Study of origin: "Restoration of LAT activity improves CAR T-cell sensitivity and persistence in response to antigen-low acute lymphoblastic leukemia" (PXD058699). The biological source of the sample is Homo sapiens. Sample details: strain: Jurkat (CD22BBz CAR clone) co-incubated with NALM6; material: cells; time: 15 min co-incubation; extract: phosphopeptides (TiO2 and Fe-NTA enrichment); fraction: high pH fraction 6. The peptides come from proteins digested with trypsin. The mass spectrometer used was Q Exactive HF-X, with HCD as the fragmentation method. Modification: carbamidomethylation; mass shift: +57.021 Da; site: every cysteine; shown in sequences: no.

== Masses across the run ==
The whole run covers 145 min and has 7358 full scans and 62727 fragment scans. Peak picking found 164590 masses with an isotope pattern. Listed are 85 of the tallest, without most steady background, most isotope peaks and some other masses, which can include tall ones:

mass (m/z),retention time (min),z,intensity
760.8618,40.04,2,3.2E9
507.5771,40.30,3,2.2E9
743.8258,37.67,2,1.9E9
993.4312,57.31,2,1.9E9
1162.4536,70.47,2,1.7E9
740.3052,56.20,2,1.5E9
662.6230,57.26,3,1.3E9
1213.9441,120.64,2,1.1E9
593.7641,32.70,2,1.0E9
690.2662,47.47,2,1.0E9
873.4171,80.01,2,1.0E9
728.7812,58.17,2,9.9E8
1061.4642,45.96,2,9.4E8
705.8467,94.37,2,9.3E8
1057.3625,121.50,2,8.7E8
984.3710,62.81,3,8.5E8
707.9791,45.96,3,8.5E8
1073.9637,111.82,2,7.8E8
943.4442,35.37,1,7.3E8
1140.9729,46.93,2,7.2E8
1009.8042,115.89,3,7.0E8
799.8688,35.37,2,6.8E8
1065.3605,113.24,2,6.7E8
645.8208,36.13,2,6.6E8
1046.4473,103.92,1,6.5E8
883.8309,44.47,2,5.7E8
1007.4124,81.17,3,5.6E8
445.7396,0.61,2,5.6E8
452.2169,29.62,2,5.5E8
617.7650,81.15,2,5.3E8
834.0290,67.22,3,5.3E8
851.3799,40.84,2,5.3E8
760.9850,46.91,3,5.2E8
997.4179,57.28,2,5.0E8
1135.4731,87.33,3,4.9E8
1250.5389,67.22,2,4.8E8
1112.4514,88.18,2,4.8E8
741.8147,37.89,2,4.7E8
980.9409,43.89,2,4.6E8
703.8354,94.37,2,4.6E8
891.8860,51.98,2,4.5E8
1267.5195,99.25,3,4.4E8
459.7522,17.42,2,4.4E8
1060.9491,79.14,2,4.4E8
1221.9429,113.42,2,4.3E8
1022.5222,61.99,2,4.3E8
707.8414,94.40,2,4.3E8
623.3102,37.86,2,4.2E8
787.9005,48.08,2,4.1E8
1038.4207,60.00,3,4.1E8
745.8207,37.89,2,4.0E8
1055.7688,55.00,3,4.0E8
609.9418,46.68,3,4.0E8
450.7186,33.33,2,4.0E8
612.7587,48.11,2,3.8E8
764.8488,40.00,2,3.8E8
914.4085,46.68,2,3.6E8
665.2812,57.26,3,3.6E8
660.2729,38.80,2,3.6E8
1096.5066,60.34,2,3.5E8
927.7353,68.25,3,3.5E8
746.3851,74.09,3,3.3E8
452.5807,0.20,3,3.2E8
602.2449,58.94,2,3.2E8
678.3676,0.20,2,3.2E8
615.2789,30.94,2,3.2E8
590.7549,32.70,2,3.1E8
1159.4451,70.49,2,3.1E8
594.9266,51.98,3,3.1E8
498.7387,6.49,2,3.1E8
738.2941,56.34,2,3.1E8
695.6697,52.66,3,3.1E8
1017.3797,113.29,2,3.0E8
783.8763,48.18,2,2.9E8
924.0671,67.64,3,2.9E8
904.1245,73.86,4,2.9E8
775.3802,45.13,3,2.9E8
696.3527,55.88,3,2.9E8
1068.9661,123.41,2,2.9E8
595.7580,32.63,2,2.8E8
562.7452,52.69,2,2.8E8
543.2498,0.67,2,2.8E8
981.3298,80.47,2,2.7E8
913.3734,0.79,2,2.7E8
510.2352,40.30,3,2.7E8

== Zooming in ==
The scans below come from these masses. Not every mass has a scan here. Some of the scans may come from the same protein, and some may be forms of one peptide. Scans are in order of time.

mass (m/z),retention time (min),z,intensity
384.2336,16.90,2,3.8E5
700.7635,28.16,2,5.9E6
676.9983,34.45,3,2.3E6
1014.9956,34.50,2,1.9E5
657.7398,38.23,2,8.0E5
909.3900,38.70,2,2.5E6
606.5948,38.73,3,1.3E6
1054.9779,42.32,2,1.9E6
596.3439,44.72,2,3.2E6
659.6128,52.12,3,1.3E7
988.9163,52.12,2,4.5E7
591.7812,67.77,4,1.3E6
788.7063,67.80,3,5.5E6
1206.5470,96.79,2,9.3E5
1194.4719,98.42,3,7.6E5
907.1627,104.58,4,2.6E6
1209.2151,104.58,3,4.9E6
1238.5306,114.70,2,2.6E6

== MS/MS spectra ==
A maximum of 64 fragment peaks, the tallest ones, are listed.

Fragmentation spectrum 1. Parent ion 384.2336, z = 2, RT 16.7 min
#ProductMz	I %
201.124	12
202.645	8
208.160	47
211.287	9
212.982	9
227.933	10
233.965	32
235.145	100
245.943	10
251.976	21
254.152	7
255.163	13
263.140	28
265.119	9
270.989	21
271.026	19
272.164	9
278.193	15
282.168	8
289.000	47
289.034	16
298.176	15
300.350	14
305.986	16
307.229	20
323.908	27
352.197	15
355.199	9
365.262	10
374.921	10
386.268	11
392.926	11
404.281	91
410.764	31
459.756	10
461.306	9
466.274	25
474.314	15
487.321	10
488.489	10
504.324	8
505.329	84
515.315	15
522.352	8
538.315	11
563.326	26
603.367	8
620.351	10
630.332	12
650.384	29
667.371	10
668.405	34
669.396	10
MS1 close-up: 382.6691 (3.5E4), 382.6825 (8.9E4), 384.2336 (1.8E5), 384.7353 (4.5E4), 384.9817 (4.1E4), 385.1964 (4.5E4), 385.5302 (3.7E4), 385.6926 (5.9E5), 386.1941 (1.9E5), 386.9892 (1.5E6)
Ranking:
- VYTPVGK[Label:2H(4)] - 99%
Fragment annotation:
y2 +GK[Label:2H(4)]: 208.160
y3 +V: 307.229
y4 +P: 404.281
y4(2+): 202.645
y5 +T: 505.329
b2 +VY: 263.140
y4-H2O: 386.268
y5-H2O: 487.321
y6-H2O: 650.384
a2: 235.145
int(PVG): 254.152
int(YT): 265.119
int(TPV): 298.176
int(TPVG): 355.199

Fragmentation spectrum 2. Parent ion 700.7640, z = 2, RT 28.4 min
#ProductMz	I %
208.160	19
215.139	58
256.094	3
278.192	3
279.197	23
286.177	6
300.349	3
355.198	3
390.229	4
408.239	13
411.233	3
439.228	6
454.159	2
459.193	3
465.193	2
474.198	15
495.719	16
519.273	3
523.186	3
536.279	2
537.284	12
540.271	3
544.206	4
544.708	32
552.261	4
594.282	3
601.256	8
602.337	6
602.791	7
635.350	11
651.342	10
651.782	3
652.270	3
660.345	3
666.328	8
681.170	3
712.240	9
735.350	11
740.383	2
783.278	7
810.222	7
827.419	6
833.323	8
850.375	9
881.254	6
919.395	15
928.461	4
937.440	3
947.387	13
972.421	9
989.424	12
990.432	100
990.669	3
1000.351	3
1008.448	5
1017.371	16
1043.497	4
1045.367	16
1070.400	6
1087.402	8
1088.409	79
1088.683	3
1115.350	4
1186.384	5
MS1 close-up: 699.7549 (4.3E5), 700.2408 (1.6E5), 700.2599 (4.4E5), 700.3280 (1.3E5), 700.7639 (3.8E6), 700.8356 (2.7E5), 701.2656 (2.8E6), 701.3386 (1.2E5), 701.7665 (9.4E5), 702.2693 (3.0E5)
Ranking:
- TIAS[Phospho]DS[Phospho]EEEAGK[Label:2H(4)] - 99%
Fragment annotation:
y2 +GK[Label:2H(4)]: 208.160
y3 +A: 279.197
y4 +E: 408.239
y5 +E: 537.284
y6 +E: 666.328
y7 +S[Phospho]: 833.323
y9 +S[Phospho]D: 1115.350
y10 +A: 1186.384
b2 +TI: 215.139
b3 +A: 286.177
y4-H2O: 390.229
y5-H2O: 519.273
y7-H3PO4: 735.350
y8-H3PO4: 850.375
y9-H3PO4: 1017.371
y10-H3PO4: 1088.409
y10-H3PO4(2+): 544.708
y11-H3PO4(2+): 601.256
b4-H3PO4: 355.198
precursor-H3PO4(2+): 651.782

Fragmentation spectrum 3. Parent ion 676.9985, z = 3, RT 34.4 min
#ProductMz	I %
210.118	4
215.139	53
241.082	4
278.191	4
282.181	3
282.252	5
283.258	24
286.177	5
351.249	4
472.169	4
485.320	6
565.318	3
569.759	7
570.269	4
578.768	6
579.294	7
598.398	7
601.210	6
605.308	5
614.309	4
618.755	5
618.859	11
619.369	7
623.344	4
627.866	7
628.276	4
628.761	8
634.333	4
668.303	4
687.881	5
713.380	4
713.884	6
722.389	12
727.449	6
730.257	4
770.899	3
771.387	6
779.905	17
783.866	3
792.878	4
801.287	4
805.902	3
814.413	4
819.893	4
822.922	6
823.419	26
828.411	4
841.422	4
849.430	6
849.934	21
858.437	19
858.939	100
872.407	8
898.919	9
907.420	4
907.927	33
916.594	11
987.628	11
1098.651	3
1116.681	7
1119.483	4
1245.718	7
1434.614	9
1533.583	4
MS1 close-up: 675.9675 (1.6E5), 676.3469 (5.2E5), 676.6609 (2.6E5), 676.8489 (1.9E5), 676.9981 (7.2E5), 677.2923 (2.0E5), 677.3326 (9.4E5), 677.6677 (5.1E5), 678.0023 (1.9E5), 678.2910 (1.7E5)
Ranking:
- TIASDS[Phospho]EEEAGK[Label:2H(4)]ELSDK[Label:2H(4)]K[Label:2H(4)] - 99%
Fragment annotation:
y2 +K[Label:2H(4)]K[Label:2H(4)]: 283.258
y4 +SD: 485.320
y5 +L: 598.398
y6 +E: 727.449
y8 +GK[Label:2H(4)]: 916.594
y9 +A: 987.628
y10 +E: 1116.681
y11 +E: 1245.718
y12(2+) +E: 687.881
y13(2+) +S[Phospho]: 771.387
y15(2+) +SD: 872.407
y16(2+) +A: 907.927
b2 +TI: 215.139
b3 +A: 286.177
y10-H2O: 1098.651
y13-H3PO4(2+): 722.389
y14-H3PO4(2+): 779.905
y14-H2O(2+): 819.893
y15-H3PO4(2+): 823.419
y16-H3PO4(2+): 858.939
y16-H2O(2+): 898.919

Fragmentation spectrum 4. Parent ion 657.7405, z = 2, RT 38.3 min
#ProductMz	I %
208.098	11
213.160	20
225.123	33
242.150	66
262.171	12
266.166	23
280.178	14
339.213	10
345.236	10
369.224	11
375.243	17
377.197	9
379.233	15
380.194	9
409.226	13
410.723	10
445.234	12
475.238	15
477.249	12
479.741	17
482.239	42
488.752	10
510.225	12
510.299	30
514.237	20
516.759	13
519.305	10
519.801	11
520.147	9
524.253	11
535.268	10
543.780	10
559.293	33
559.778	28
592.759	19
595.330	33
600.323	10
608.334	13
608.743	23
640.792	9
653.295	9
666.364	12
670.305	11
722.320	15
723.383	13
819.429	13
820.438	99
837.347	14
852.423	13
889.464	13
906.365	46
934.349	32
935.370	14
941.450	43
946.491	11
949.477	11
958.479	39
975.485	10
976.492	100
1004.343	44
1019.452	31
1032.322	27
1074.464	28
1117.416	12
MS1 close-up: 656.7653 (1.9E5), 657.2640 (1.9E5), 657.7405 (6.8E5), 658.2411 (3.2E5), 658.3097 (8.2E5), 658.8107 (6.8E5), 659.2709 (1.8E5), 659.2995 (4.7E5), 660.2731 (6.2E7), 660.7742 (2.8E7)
Ranking:
- VLS[Phospho]DS[Phospho]EDEEK[Label:2H(4)] - 90%
Fragment annotation:
y2 +EK[Label:2H(4)]: 280.178
y3 +E: 409.226
y4 +D: 524.253
y5 +E: 653.295
b2 +VL: 213.160
y2-H2O: 262.171
y6-H3PO4: 722.320
y7-H3PO4: 837.347
y8-H3PO4: 1004.343
y9-H3PO4: 1117.416

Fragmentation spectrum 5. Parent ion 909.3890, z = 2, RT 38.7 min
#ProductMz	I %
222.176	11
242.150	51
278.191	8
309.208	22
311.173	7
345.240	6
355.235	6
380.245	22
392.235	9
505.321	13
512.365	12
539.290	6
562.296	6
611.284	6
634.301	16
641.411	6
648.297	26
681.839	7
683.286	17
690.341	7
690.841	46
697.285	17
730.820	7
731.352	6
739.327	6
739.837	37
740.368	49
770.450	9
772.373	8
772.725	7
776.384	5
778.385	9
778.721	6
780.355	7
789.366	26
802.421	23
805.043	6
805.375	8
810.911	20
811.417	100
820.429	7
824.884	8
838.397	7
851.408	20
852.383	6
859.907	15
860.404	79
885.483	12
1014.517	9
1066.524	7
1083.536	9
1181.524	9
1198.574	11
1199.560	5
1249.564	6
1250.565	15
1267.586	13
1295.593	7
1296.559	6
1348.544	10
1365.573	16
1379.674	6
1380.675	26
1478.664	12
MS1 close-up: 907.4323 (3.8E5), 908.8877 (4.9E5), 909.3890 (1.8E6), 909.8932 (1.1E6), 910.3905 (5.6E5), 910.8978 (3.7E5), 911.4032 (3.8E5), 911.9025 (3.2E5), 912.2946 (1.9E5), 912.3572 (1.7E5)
Ranking:
- AAVLS[Phospho]DS[Phospho]EDEEK[Label:2H(4)]ASAK[Label:2H(4)] - 99%
Fragment annotation:
y2 +AK[Label:2H(4)]: 222.176
y3 +S: 309.208
y4 +A: 380.245
y5 +K[Label:2H(4)]: 512.365
y6 +E: 641.411
y7 +E: 770.450
y8 +D: 885.483
y9 +E: 1014.517
y10 +S[Phospho]: 1181.524
b3 +AAV: 242.150
b4 +L: 355.235
y10-H3PO4: 1083.536
y11-H3PO4: 1198.574
y12-H3PO4: 1365.573
y12-H3PO4(2+): 683.286
y13-H3PO4: 1478.664
y14-H3PO4(2+): 789.366
y15-H3PO4(2+): 824.884
precursor-H3PO4(2+): 860.404

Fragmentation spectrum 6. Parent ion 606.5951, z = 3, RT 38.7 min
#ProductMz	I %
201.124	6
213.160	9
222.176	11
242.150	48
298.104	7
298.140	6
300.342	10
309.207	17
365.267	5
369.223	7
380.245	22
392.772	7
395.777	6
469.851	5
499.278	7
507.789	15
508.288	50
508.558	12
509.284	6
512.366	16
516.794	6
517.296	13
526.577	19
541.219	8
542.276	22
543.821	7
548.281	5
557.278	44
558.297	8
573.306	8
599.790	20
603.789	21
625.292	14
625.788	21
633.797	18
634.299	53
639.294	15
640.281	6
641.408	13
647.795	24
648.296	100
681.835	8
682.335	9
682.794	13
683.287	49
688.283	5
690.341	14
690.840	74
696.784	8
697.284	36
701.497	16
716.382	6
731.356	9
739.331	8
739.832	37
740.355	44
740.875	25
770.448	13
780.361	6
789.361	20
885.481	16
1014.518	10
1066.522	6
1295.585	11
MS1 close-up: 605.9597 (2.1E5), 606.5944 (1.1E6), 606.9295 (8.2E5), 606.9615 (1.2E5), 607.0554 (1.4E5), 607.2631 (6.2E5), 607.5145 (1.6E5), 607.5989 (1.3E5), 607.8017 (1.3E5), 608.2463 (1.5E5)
The same neutral mass as scan 5, in a different charge state and at about the same time. The peaks in common include scan 5's y2, y3, y4, y5, y6, y7, y8 and y9.
Ranking:
- AAVLS[Phospho]DS[Phospho]EDEEK[Label:2H(4)]ASAK[Label:2H(4)] - 99%
Fragment annotation:
y2 +AK[Label:2H(4)]: 222.176
y3 +S: 309.207
y4 +A: 380.245
y5 +K[Label:2H(4)]: 512.366
y6 +E: 641.408
y7 +E: 770.448
y8 +D: 885.481
y9 +E: 1014.518
b3 +AAV: 242.150
y10-H3PO4(2+): 542.276
y11-H3PO4(2+): 599.790
y12-H3PO4(2+): 683.287
y13-H3PO4(2+): 739.832
y14-H3PO4(2+): 789.361

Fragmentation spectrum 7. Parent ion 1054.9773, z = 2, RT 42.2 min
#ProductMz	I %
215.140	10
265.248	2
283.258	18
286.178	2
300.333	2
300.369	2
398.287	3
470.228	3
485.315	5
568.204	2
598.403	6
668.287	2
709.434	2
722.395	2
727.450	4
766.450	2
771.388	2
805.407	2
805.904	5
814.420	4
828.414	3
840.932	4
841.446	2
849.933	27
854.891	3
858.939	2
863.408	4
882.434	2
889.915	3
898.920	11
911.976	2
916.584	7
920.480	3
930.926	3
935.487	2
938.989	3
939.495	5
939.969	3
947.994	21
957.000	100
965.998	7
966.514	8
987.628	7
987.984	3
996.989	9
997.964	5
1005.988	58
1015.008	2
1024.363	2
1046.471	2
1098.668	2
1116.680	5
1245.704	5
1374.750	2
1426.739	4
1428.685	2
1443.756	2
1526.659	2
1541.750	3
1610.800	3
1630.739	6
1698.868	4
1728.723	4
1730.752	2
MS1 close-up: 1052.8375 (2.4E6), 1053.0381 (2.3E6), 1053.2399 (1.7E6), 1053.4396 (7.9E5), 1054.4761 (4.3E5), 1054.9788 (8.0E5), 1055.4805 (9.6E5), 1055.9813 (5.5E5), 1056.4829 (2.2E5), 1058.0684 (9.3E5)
Compared with scan 3, the neutral mass is about 79.97 Da heavier. Shared peaks include scan 3's y4, y5, y6, y8, y9, y10, y11 and y13(2+).
Ranking:
- TIAS[Phospho]DS[Phospho]EEEAGK[Label:2H(4)]ELSDK[Label:2H(4)]K[Label:2H(4)] - 99%
Fragment annotation:
y2 +K[Label:2H(4)]K[Label:2H(4)]: 283.258
y3 +D: 398.287
y4 +S: 485.315
y5 +L: 598.403
y6 +E: 727.450
y8 +GK[Label:2H(4)]: 916.584
y9 +A: 987.628
y10 +E: 1116.680
y11 +E: 1245.704
y12 +E: 1374.750
y13 +S[Phospho]: 1541.750
y13(2+): 771.388
b2 +TI: 215.140
b3 +A: 286.178
b5 +S[Phospho]D: 568.204
y2-H2O: 265.248
y6-H2O: 709.434
y10-H2O: 1098.668
y13-H3PO4: 1443.756
y13-H3PO4(2+): 722.395
y15-H3PO4(2+): 863.408
y16-H3PO4(2+): 898.920
b5-H3PO4: 470.228
b9-H3PO4: 1024.363
b14-H3PO4: 1526.659
b16-H3PO4: 1728.723
b17-H3PO4(2+): 930.926
precursor-H3PO4(2+): 1005.988
precursor-NH3(2+): 1046.471

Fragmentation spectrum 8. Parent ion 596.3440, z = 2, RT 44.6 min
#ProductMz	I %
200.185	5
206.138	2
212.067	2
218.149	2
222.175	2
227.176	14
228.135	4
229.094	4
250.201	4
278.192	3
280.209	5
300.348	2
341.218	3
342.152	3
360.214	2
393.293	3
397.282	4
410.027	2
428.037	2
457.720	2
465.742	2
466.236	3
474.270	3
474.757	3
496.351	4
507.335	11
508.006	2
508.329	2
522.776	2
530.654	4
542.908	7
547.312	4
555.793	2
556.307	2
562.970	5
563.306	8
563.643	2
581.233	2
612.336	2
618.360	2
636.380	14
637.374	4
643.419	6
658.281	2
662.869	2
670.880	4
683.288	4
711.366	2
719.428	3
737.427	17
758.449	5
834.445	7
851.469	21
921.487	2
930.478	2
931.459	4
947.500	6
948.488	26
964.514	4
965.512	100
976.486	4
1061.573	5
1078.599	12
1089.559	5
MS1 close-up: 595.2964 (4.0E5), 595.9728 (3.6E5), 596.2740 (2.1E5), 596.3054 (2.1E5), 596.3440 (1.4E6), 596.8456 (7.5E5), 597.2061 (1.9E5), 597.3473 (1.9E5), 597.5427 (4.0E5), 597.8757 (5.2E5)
Ranking:
- IINNTENLVR[Label:13C(6)] - 99%
Fragment annotation:
y2 +VR[Label:13C(6)]: 280.209
y3 +L: 393.293
y4 +N: 507.335
y5 +E: 636.380
y6 +T: 737.427
y7 +N: 851.469
y8 +N: 965.512
y9 +I: 1078.599
b2 +II: 227.176
b3 +N: 341.218
b5 +NT: 556.307
y6-H2O(2+): 360.214
y7-NH3: 834.445
y8-H2O: 947.500
y8-NH3: 948.488
y9-NH3: 1061.573
int(IN): 228.135
int(NN): 229.094

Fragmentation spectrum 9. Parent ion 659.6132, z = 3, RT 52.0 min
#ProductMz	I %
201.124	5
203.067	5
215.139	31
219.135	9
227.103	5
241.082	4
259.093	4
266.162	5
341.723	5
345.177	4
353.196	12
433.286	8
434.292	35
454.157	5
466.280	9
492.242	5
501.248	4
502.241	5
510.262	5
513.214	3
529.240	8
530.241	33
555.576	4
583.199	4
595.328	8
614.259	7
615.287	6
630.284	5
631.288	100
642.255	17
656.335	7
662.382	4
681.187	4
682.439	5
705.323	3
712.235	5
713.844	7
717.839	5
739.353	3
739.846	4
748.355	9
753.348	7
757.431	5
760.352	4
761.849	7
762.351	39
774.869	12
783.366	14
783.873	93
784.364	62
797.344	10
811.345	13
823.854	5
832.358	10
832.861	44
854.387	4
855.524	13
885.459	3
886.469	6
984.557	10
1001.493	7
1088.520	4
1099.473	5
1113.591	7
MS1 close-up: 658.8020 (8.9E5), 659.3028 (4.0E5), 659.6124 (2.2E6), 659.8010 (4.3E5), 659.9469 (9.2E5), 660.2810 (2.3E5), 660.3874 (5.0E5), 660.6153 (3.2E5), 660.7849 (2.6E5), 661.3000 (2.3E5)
Compared with scan 7, this peptide measures about 132.12 Da lighter. Recurring here: scan 7's b2. Moved by the same mass: scan 7's y3 to 266.162 (y2 here), y4 to 353.196 (y3 here), y5 to 466.280 (y4 here), y6 to 595.328 (y5 here), y10 to 984.557 (y9 here).
Ranking:
- TIAS[Phospho]DS[Phospho]EEEAGK[Label:2H(4)]ELSDK[Label:2H(4)] - 99%
Fragment annotation:
y2 +DK[Label:2H(4)]: 266.162
y3 +S: 353.196
y4 +L: 466.280
y5 +E: 595.328
y9: 984.557
y10 +E: 1113.591
y12(2+) +S[Phospho]E: 705.323
b2 +TI: 215.139
y12-H3PO4(2+): 656.335
y13-H3PO4(2+): 713.844
y14-H3PO4(2+): 797.344
y15-H3PO4(2+): 832.861

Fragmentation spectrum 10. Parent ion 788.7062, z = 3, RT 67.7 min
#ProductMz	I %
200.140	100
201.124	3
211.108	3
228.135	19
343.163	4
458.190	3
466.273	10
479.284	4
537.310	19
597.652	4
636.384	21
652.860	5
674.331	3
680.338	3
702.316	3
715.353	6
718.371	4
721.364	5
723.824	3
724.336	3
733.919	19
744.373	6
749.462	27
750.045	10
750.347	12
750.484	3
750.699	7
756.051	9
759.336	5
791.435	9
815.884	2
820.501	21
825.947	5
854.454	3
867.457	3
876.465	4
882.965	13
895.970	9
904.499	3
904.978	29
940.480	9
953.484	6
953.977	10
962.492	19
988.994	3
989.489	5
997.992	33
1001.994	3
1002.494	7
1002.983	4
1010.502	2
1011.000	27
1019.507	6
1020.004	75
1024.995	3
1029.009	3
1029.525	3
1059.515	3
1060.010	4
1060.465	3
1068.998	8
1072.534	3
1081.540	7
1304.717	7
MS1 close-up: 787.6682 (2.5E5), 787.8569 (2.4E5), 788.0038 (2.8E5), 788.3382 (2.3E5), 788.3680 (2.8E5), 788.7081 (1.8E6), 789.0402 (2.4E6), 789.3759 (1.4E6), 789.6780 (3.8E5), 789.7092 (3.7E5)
Ranking:
- NIDDGTS[Phospho]DR[Label:13C(6)]PYSHALVAGIDR[Label:13C(6)] - 95%
Fragment annotation:
y4: 466.273
y5 +A: 537.310
y6 +V: 636.384
y7 +L: 749.462
y8 +A: 820.501
y9(2+) +H: 479.284
y12 +PYS: 1304.717
y12(2+): 652.860
y13(2+) +R[Label:13C(6)]: 733.919
y14(2+) +D: 791.435
y17(2+) +GTS[Phospho]: 953.977
y19(2+) +DD: 1068.998
y20(3+) +I: 750.699
b2 +NI: 228.135
b3 +D: 343.163
b4 +D: 458.190
y15-H3PO4(2+): 825.947
y16-H3PO4(2+): 876.465
y17-H3PO4(2+): 904.978
y18-H3PO4(2+): 962.492
y19-H3PO4(2+): 1020.004
b2-NH3: 211.108
b13-H3PO4(2+): 723.824
b14-H3PO4(2+): 759.336
b15-H3PO4(2+): 815.884
a2: 200.140
precursor-H3PO4(3+): 756.051

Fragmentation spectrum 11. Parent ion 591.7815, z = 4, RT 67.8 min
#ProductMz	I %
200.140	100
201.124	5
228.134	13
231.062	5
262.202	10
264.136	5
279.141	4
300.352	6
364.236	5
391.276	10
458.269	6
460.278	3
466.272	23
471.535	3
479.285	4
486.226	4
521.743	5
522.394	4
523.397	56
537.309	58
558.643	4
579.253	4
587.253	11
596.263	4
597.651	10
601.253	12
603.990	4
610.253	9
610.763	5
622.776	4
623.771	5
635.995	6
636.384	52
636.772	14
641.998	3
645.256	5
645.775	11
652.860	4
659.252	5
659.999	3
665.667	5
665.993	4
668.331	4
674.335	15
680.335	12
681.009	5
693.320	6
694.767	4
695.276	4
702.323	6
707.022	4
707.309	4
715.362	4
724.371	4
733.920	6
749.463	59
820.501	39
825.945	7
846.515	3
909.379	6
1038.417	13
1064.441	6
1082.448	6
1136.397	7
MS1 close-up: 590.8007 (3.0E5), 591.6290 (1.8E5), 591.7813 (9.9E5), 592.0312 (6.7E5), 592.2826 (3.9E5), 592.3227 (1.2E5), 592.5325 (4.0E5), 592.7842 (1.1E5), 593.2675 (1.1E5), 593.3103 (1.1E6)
Same neutral mass as scan 10, in a different charge state and at about the same time. Recurring here: that scan's y4, y5, y6, y7, y8, y9(2+), y12(2+) and y13(2+).
Ranking:
- NIDDGTS[Phospho]DR[Label:13C(6)]PYSHALVAGIDR[Label:13C(6)] - 90%
- NIDDGT[Phospho]SDR[Label:13C(6)]PYSHALVAGIDR[Label:13C(6)] - 10%
Fragment annotation, assuming the first:
y4: 466.272
y5 +A: 537.309
y6 +V: 636.384
y7 +L: 749.463
y8 +A: 820.501
y9(2+) +H: 479.285
y12(2+) +PYS: 652.860
y13(2+) +R[Label:13C(6)]: 733.920
b2 +NI: 228.134
y2-NH3: 279.141
y15-H3PO4(2+): 825.945
b12-H2O(2+): 695.276
a2: 200.140
int(DD): 231.062

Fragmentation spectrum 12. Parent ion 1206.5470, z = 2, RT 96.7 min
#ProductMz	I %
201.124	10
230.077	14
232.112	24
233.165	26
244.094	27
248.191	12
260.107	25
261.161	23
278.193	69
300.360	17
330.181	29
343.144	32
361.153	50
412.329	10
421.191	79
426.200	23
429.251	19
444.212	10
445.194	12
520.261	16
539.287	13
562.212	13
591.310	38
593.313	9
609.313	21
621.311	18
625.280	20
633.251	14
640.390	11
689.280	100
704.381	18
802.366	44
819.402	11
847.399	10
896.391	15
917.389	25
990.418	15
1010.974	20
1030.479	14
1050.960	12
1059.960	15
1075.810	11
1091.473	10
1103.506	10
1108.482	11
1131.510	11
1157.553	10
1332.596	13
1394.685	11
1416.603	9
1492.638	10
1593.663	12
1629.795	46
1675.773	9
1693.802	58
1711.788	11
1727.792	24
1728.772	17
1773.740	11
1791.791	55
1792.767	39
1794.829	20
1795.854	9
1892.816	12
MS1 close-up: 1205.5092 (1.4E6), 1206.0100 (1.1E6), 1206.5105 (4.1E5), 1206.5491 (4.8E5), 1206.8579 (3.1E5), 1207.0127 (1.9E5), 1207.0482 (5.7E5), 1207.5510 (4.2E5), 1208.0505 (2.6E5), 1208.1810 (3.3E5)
Ranking:
- FICVTPTTCSNTIDLPM[Oxidation]S[Phospho]PR[Label:13C(6)] - 99%
Fragment annotation:
y2 +PR[Label:13C(6)]: 278.193
y3 +S[Phospho]: 445.194
y5 +PM[Oxidation]: 689.280
y6 +L: 802.366
y7 +D: 917.389
y8 +I: 1030.479
y9 +T: 1131.510
y11 +SN: 1332.596
y12 +C: 1492.638
y13 +T: 1593.663
y15 +PT: 1791.791
y15(2+): 896.391
y16 +T: 1892.816
b2 +FI: 261.161
b3 +C: 421.191
b4 +V: 520.261
b5 +T: 621.311
b7 +PT: 819.402
y5-H3PO4: 591.310
y5-CH4SO: 625.280
y6-H3PO4: 704.381
y15-H3PO4: 1693.802
y15-CH4SO: 1727.792
y15-H2O: 1773.740
y15-H3PO4(2+): 847.399
y16-H3PO4: 1794.829
a2: 233.165
a5: 593.313
precursor-H3PO4(2+): 1157.553
int(VT): 201.124
int(CV-CO): 232.112
int(CV): 260.107
int(CVT-H2O): 343.144
int(CVT): 361.153
int(NTID): 444.212

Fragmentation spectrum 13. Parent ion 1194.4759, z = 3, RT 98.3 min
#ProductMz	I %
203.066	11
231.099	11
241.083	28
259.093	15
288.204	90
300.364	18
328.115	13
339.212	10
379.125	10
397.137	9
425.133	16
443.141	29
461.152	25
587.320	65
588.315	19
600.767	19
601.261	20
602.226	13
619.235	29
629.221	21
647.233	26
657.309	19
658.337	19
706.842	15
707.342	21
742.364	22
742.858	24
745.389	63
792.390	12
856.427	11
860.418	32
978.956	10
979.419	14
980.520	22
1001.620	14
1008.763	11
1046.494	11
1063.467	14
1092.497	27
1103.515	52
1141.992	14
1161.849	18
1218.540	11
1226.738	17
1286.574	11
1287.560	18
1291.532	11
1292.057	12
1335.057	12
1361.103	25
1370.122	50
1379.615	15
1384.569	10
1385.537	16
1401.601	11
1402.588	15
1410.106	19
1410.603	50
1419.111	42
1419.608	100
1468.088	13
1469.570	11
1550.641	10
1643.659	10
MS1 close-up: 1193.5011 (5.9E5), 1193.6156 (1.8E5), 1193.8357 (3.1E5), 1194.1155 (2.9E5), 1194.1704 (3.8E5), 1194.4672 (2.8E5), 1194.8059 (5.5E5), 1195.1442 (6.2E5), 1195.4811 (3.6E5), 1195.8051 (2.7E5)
Ranking:
- EESDWPASGSSS[Phospho]PLRGESAADS[Phospho]DGWDSAPSDLR - 50%
- EESDWPASGS[Phospho]SSPLRGESAADS[Phospho]DGWDSAPSDLR - 15%
- EESDWPASGSS[Phospho]SPLRGESAADS[Phospho]DGWDSAPSDLR - 10%
- EESDWPAS[Phospho]GSSSPLRGESAADS[Phospho]DGWDSAPSDLR - 5%
- none of these - 20%
Fragment annotation, assuming the first:
y2 +LR: 288.204
y5 +PSD: 587.320
y7 +SA: 745.389
y8 +D: 860.418
y9 +W: 1046.494
y10 +G: 1103.515
y11 +D: 1218.540
y12 +S[Phospho]: 1385.537
y28(2+): 1468.088
b2 +EE: 259.093
b4 +SD: 461.152
b5 +W: 647.233
y11-H2O(2+): 600.767
y11-NH3(2+): 601.261
y12-H3PO4: 1287.560
y13-H3PO4: 1402.588
y21-H3PO4(2+): 1092.497
y26-H3PO4(2+): 1335.057
y28-H3PO4(2+): 1419.111
b2-H2O: 241.083
b3-H2O: 328.115
b4-H2O: 443.141
b5-H2O: 629.221
a2: 231.099
a5: 619.235
int(SD): 203.066
y28-H3PO4(2+)+i: 1419.608

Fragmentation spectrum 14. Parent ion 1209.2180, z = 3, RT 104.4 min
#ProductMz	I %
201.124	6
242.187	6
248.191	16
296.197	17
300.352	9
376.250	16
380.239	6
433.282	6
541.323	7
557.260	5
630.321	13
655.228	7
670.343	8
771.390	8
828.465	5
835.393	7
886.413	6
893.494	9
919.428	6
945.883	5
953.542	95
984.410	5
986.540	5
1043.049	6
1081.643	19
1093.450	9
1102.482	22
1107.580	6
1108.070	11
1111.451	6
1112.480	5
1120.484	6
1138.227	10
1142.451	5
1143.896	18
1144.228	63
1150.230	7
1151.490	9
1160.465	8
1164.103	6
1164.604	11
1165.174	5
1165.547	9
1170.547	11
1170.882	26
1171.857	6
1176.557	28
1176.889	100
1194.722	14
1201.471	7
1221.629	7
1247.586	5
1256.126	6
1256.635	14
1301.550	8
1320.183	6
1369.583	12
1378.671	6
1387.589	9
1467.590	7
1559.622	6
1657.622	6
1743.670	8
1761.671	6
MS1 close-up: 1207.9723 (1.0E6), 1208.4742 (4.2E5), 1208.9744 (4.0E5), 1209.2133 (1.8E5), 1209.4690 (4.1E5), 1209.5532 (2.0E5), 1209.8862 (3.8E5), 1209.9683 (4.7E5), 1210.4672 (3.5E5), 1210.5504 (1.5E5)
Ranking:
- ISENYS[Phospho]DKS[Phospho]DIENADESSSSILKPLISPAAER - 65%
- IS[Phospho]ENYSDKS[Phospho]DIENADESSSSILKPLISPAAER - 10%
- ISENY[Phospho]SDKS[Phospho]DIENADESSSSILKPLISPAAER - 10%
Fragment annotation, assuming the first:
y6: 630.321
y9 +PLI: 953.542
y10 +K: 1081.643
y10(2+): 541.323
y11 +L: 1194.722
y16(2+): 828.465
y20(2+): 1043.049
y21(2+) +E: 1107.580
y22(2+) +I: 1164.103
y23(2+) +D: 1221.629
b2 +IS: 201.124
y24-H3PO4(2+): 1256.126
y25-H3PO4(2+): 1320.183
b8-H3PO4: 919.428
b15-H3PO4: 1743.670
precursor-H3PO4(3+): 1176.557
y22(2+)+i: 1164.604
precursor-H3PO4(3+)+i: 1176.889
y24-H3PO4(2+)+i: 1256.635

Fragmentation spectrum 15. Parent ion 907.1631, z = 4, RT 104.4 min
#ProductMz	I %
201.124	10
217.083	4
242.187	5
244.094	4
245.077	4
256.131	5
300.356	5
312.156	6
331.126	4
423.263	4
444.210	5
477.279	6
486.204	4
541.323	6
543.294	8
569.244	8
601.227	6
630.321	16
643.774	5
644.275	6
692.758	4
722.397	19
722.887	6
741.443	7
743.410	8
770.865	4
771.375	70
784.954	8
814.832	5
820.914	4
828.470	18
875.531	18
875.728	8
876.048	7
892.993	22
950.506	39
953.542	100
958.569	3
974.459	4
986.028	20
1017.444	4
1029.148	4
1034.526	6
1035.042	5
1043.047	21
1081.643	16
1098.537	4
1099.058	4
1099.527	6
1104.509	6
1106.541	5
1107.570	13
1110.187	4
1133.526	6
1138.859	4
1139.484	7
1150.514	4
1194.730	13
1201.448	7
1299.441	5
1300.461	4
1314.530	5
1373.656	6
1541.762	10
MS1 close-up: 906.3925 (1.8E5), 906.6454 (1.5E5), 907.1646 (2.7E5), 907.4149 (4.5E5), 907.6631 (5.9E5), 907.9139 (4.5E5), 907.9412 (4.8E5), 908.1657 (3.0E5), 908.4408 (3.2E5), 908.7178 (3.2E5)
Ranking:
- ISENYS[Phospho]DKS[Phospho]DIENADESSSSILKPLISPAAER - 75%
- ISENY[Phospho]SDKS[Phospho]DIENADESSSSILKPLISPAAER - 10%
- ISENY[Phospho]S[Phospho]DKSDIENADESSSSILKPLISPAAER - 10%
Fragment annotation, assuming the first:
y5: 543.294
y6 +S: 630.321
y7 +I: 743.410
y9 +PL: 953.542
y9(2+): 477.279
y10 +K: 1081.643
y10(2+): 541.323
y11 +L: 1194.730
y14(2+) +SSI: 741.443
y15(2+) +S: 784.954
y16(2+) +S: 828.470
y17(2+) +E: 892.993
y18(2+) +D: 950.506
y19(2+) +A: 986.028
y20(2+) +N: 1043.047
y21(2+) +E: 1107.570
b2 +IS: 201.124
b4 +EN: 444.210
y20-NH3(2+): 1034.526
y21-NH3(2+): 1099.058
b3-H2O: 312.156
b10-H3PO4: 1201.448
b10-H3PO4(2+): 601.227
b11-H3PO4: 1314.530
b14-H3PO4(2+): 814.832
int(SE): 217.083
int(LK): 242.187
int(EN): 244.094
int(DE): 245.077
int(SPA): 256.131
int(SEN): 331.126

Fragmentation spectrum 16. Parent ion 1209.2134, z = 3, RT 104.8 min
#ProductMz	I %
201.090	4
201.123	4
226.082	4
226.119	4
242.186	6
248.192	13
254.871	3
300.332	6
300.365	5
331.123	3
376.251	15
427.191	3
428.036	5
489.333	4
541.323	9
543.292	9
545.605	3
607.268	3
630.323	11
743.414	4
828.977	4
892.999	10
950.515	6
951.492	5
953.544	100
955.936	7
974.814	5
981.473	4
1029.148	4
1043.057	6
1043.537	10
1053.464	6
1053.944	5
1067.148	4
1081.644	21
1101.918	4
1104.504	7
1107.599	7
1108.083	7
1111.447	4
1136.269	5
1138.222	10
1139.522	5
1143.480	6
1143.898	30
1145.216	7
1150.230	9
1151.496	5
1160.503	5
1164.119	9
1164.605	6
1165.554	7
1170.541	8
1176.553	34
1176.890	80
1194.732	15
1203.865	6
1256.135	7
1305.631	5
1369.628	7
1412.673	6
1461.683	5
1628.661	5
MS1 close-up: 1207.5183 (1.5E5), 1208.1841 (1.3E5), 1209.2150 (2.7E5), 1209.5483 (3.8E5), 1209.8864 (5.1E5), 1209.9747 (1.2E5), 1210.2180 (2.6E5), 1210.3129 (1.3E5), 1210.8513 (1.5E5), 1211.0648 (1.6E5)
Ranking:
- ISENYS[Phospho]DKS[Phospho]DIENADESSSSILKPLISPAAER - 75%
- IS[Phospho]ENYSDKS[Phospho]DIENADESSSSILKPLISPAAER - 5%
- ISENY[Phospho]SDKS[Phospho]DIENADESSSSILKPLISPAAER - 5%
- none of these - 15%
Fragment annotation, assuming the first:
y5: 543.292
y6 +S: 630.323
y7 +I: 743.414
y9 +PL: 953.544
y10 +K: 1081.644
y10(2+): 541.323
y11 +L: 1194.732
y17(2+): 892.999
y18(2+) +D: 950.515
y20(2+) +NA: 1043.057
y22(2+) +IE: 1164.119
b2 +IS: 201.123
b5 +ENY: 607.268
y24-H3PO4(2+): 1256.135
b4-NH3: 427.191
b14-H3PO4: 1628.661
precursor-H3PO4(3+): 1176.553
int(AE): 201.090
int(LK): 242.186
precursor-H3PO4(3+)+i: 1176.890

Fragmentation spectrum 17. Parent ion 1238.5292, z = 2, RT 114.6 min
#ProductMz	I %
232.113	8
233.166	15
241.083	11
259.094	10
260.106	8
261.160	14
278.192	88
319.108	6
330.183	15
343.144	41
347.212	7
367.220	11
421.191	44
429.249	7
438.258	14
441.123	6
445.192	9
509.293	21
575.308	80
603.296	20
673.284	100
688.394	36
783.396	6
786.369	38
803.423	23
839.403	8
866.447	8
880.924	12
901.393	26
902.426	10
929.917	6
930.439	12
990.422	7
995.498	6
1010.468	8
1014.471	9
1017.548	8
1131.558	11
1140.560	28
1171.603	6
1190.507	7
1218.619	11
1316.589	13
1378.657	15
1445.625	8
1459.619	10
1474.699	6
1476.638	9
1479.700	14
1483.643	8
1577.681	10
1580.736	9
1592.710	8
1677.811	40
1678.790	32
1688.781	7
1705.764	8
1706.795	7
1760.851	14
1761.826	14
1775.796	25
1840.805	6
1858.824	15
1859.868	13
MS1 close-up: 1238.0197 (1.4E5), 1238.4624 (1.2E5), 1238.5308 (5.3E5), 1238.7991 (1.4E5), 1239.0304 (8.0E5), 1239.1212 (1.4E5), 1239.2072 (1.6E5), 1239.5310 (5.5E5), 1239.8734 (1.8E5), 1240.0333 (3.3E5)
Against scan 12, the neutral mass is about 63.96 Da heavier. The peaks in common include that scan's b2, b3, y2 and y3.
Ranking:
- FICVT[Phospho]PTTCSNTIDLPMS[Phospho]PR[Label:13C(6)] - 99%
Fragment annotation:
y2 +PR[Label:13C(6)]: 278.192
y3 +S[Phospho]: 445.192
y5 +PM: 673.284
y6 +L: 786.369
y7 +D: 901.393
y8 +I: 1014.471
y12: 1476.638
y13 +T: 1577.681
y15 +PT: 1775.796
b2 +FI: 261.160
b3 +C: 421.191
y3-H3PO4: 347.212
y5-H3PO4: 575.308
y6-H3PO4: 688.394
y7-H3PO4: 803.423
y9-H3PO4: 1017.548
y11-H3PO4: 1218.619
y12-H3PO4: 1378.657
y12-NH3: 1459.619
y13-H3PO4: 1479.700
y14-H3PO4: 1580.736
y15-H3PO4: 1677.811
y15-H3PO4(2+): 839.403
y16-H3PO4: 1858.824
y16-H3PO4(2+): 929.917
b5-H3PO4: 603.296
b14-H3PO4: 1592.710
a2: 233.166
int(CV-CO): 232.113
int(CV): 260.106
int(CVT[Phospho]): 441.123

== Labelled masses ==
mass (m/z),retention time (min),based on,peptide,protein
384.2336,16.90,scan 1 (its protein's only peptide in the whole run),VYTPVGK[Label:2H(4)],NPEPPSL1 (or a close relative) (rests on one peptide)
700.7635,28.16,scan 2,TIAS[Phospho]DS[Phospho]EEEAGK[Label:2H(4)],IWS1
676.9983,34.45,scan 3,TIASDS[Phospho]EEEAGK[Label:2H(4)]ELSDK[Label:2H(4)]K[Label:2H(4)],IWS1
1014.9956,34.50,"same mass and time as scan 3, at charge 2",TIASDS[Phospho]EEEAGK[Label:2H(4)]ELSDK[Label:2H(4)]K[Label:2H(4)],IWS1
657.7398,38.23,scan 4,VLS[Phospho]DS[Phospho]EDEEK[Label:2H(4)],IWS1 (or a close relative)
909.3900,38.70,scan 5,AAVLS[Phospho]DS[Phospho]EDEEK[Label:2H(4)]ASAK[Label:2H(4)],IWS1
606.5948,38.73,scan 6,AAVLS[Phospho]DS[Phospho]EDEEK[Label:2H(4)]ASAK[Label:2H(4)],IWS1
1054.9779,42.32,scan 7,TIAS[Phospho]DS[Phospho]EEEAGK[Label:2H(4)]ELSDK[Label:2H(4)]K[Label:2H(4)],IWS1
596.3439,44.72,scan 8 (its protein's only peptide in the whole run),IINNTENLVR[Label:13C(6)],PSAT1 (rests on one peptide)
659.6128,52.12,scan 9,TIAS[Phospho]DS[Phospho]EEEAGK[Label:2H(4)]ELSDK[Label:2H(4)],IWS1
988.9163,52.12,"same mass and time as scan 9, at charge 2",TIAS[Phospho]DS[Phospho]EEEAGK[Label:2H(4)]ELSDK[Label:2H(4)],IWS1
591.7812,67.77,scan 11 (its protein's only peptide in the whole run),NIDDGTS[Phospho]DR[Label:13C(6)]PYSHALVAGIDR[Label:13C(6)] (site uncertain),RPL27 (rests on one peptide)
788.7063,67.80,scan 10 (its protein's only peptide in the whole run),NIDDGTS[Phospho]DR[Label:13C(6)]PYSHALVAGIDR[Label:13C(6)],RPL27 (rests on one peptide)
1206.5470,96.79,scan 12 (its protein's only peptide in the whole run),FICVTPTTCSNTIDLPM[Oxidation]S[Phospho]PR[Label:13C(6)],STAT3 (rests on one peptide)
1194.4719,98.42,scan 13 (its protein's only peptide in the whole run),EESDWPASGSSS[Phospho]PLRGESAADS[Phospho]DGWDSAPSDLR (site uncertain),PHF23 (rests on one peptide)
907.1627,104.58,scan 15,ISENYS[Phospho]DKS[Phospho]DIENADESSSSILKPLISPAAER (site uncertain),SLC4A4
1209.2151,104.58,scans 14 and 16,ISENYS[Phospho]DKS[Phospho]DIENADESSSSILKPLISPAAER (site uncertain),SLC4A4
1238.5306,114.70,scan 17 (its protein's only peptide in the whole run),FICVT[Phospho]PTTCSNTIDLPMS[Phospho]PR[Label:13C(6)],STAT3 (rests on one peptide)

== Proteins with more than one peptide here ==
- Scans 2, 3, 4, 5, 6, 7 and 9: 5 peptides of Protein IWS1 homolog (IWS1, Q96ST2). These scans cover residues 394-409 and 435-452 of its 819 residues. 1 of the peptides could also come from a close relative.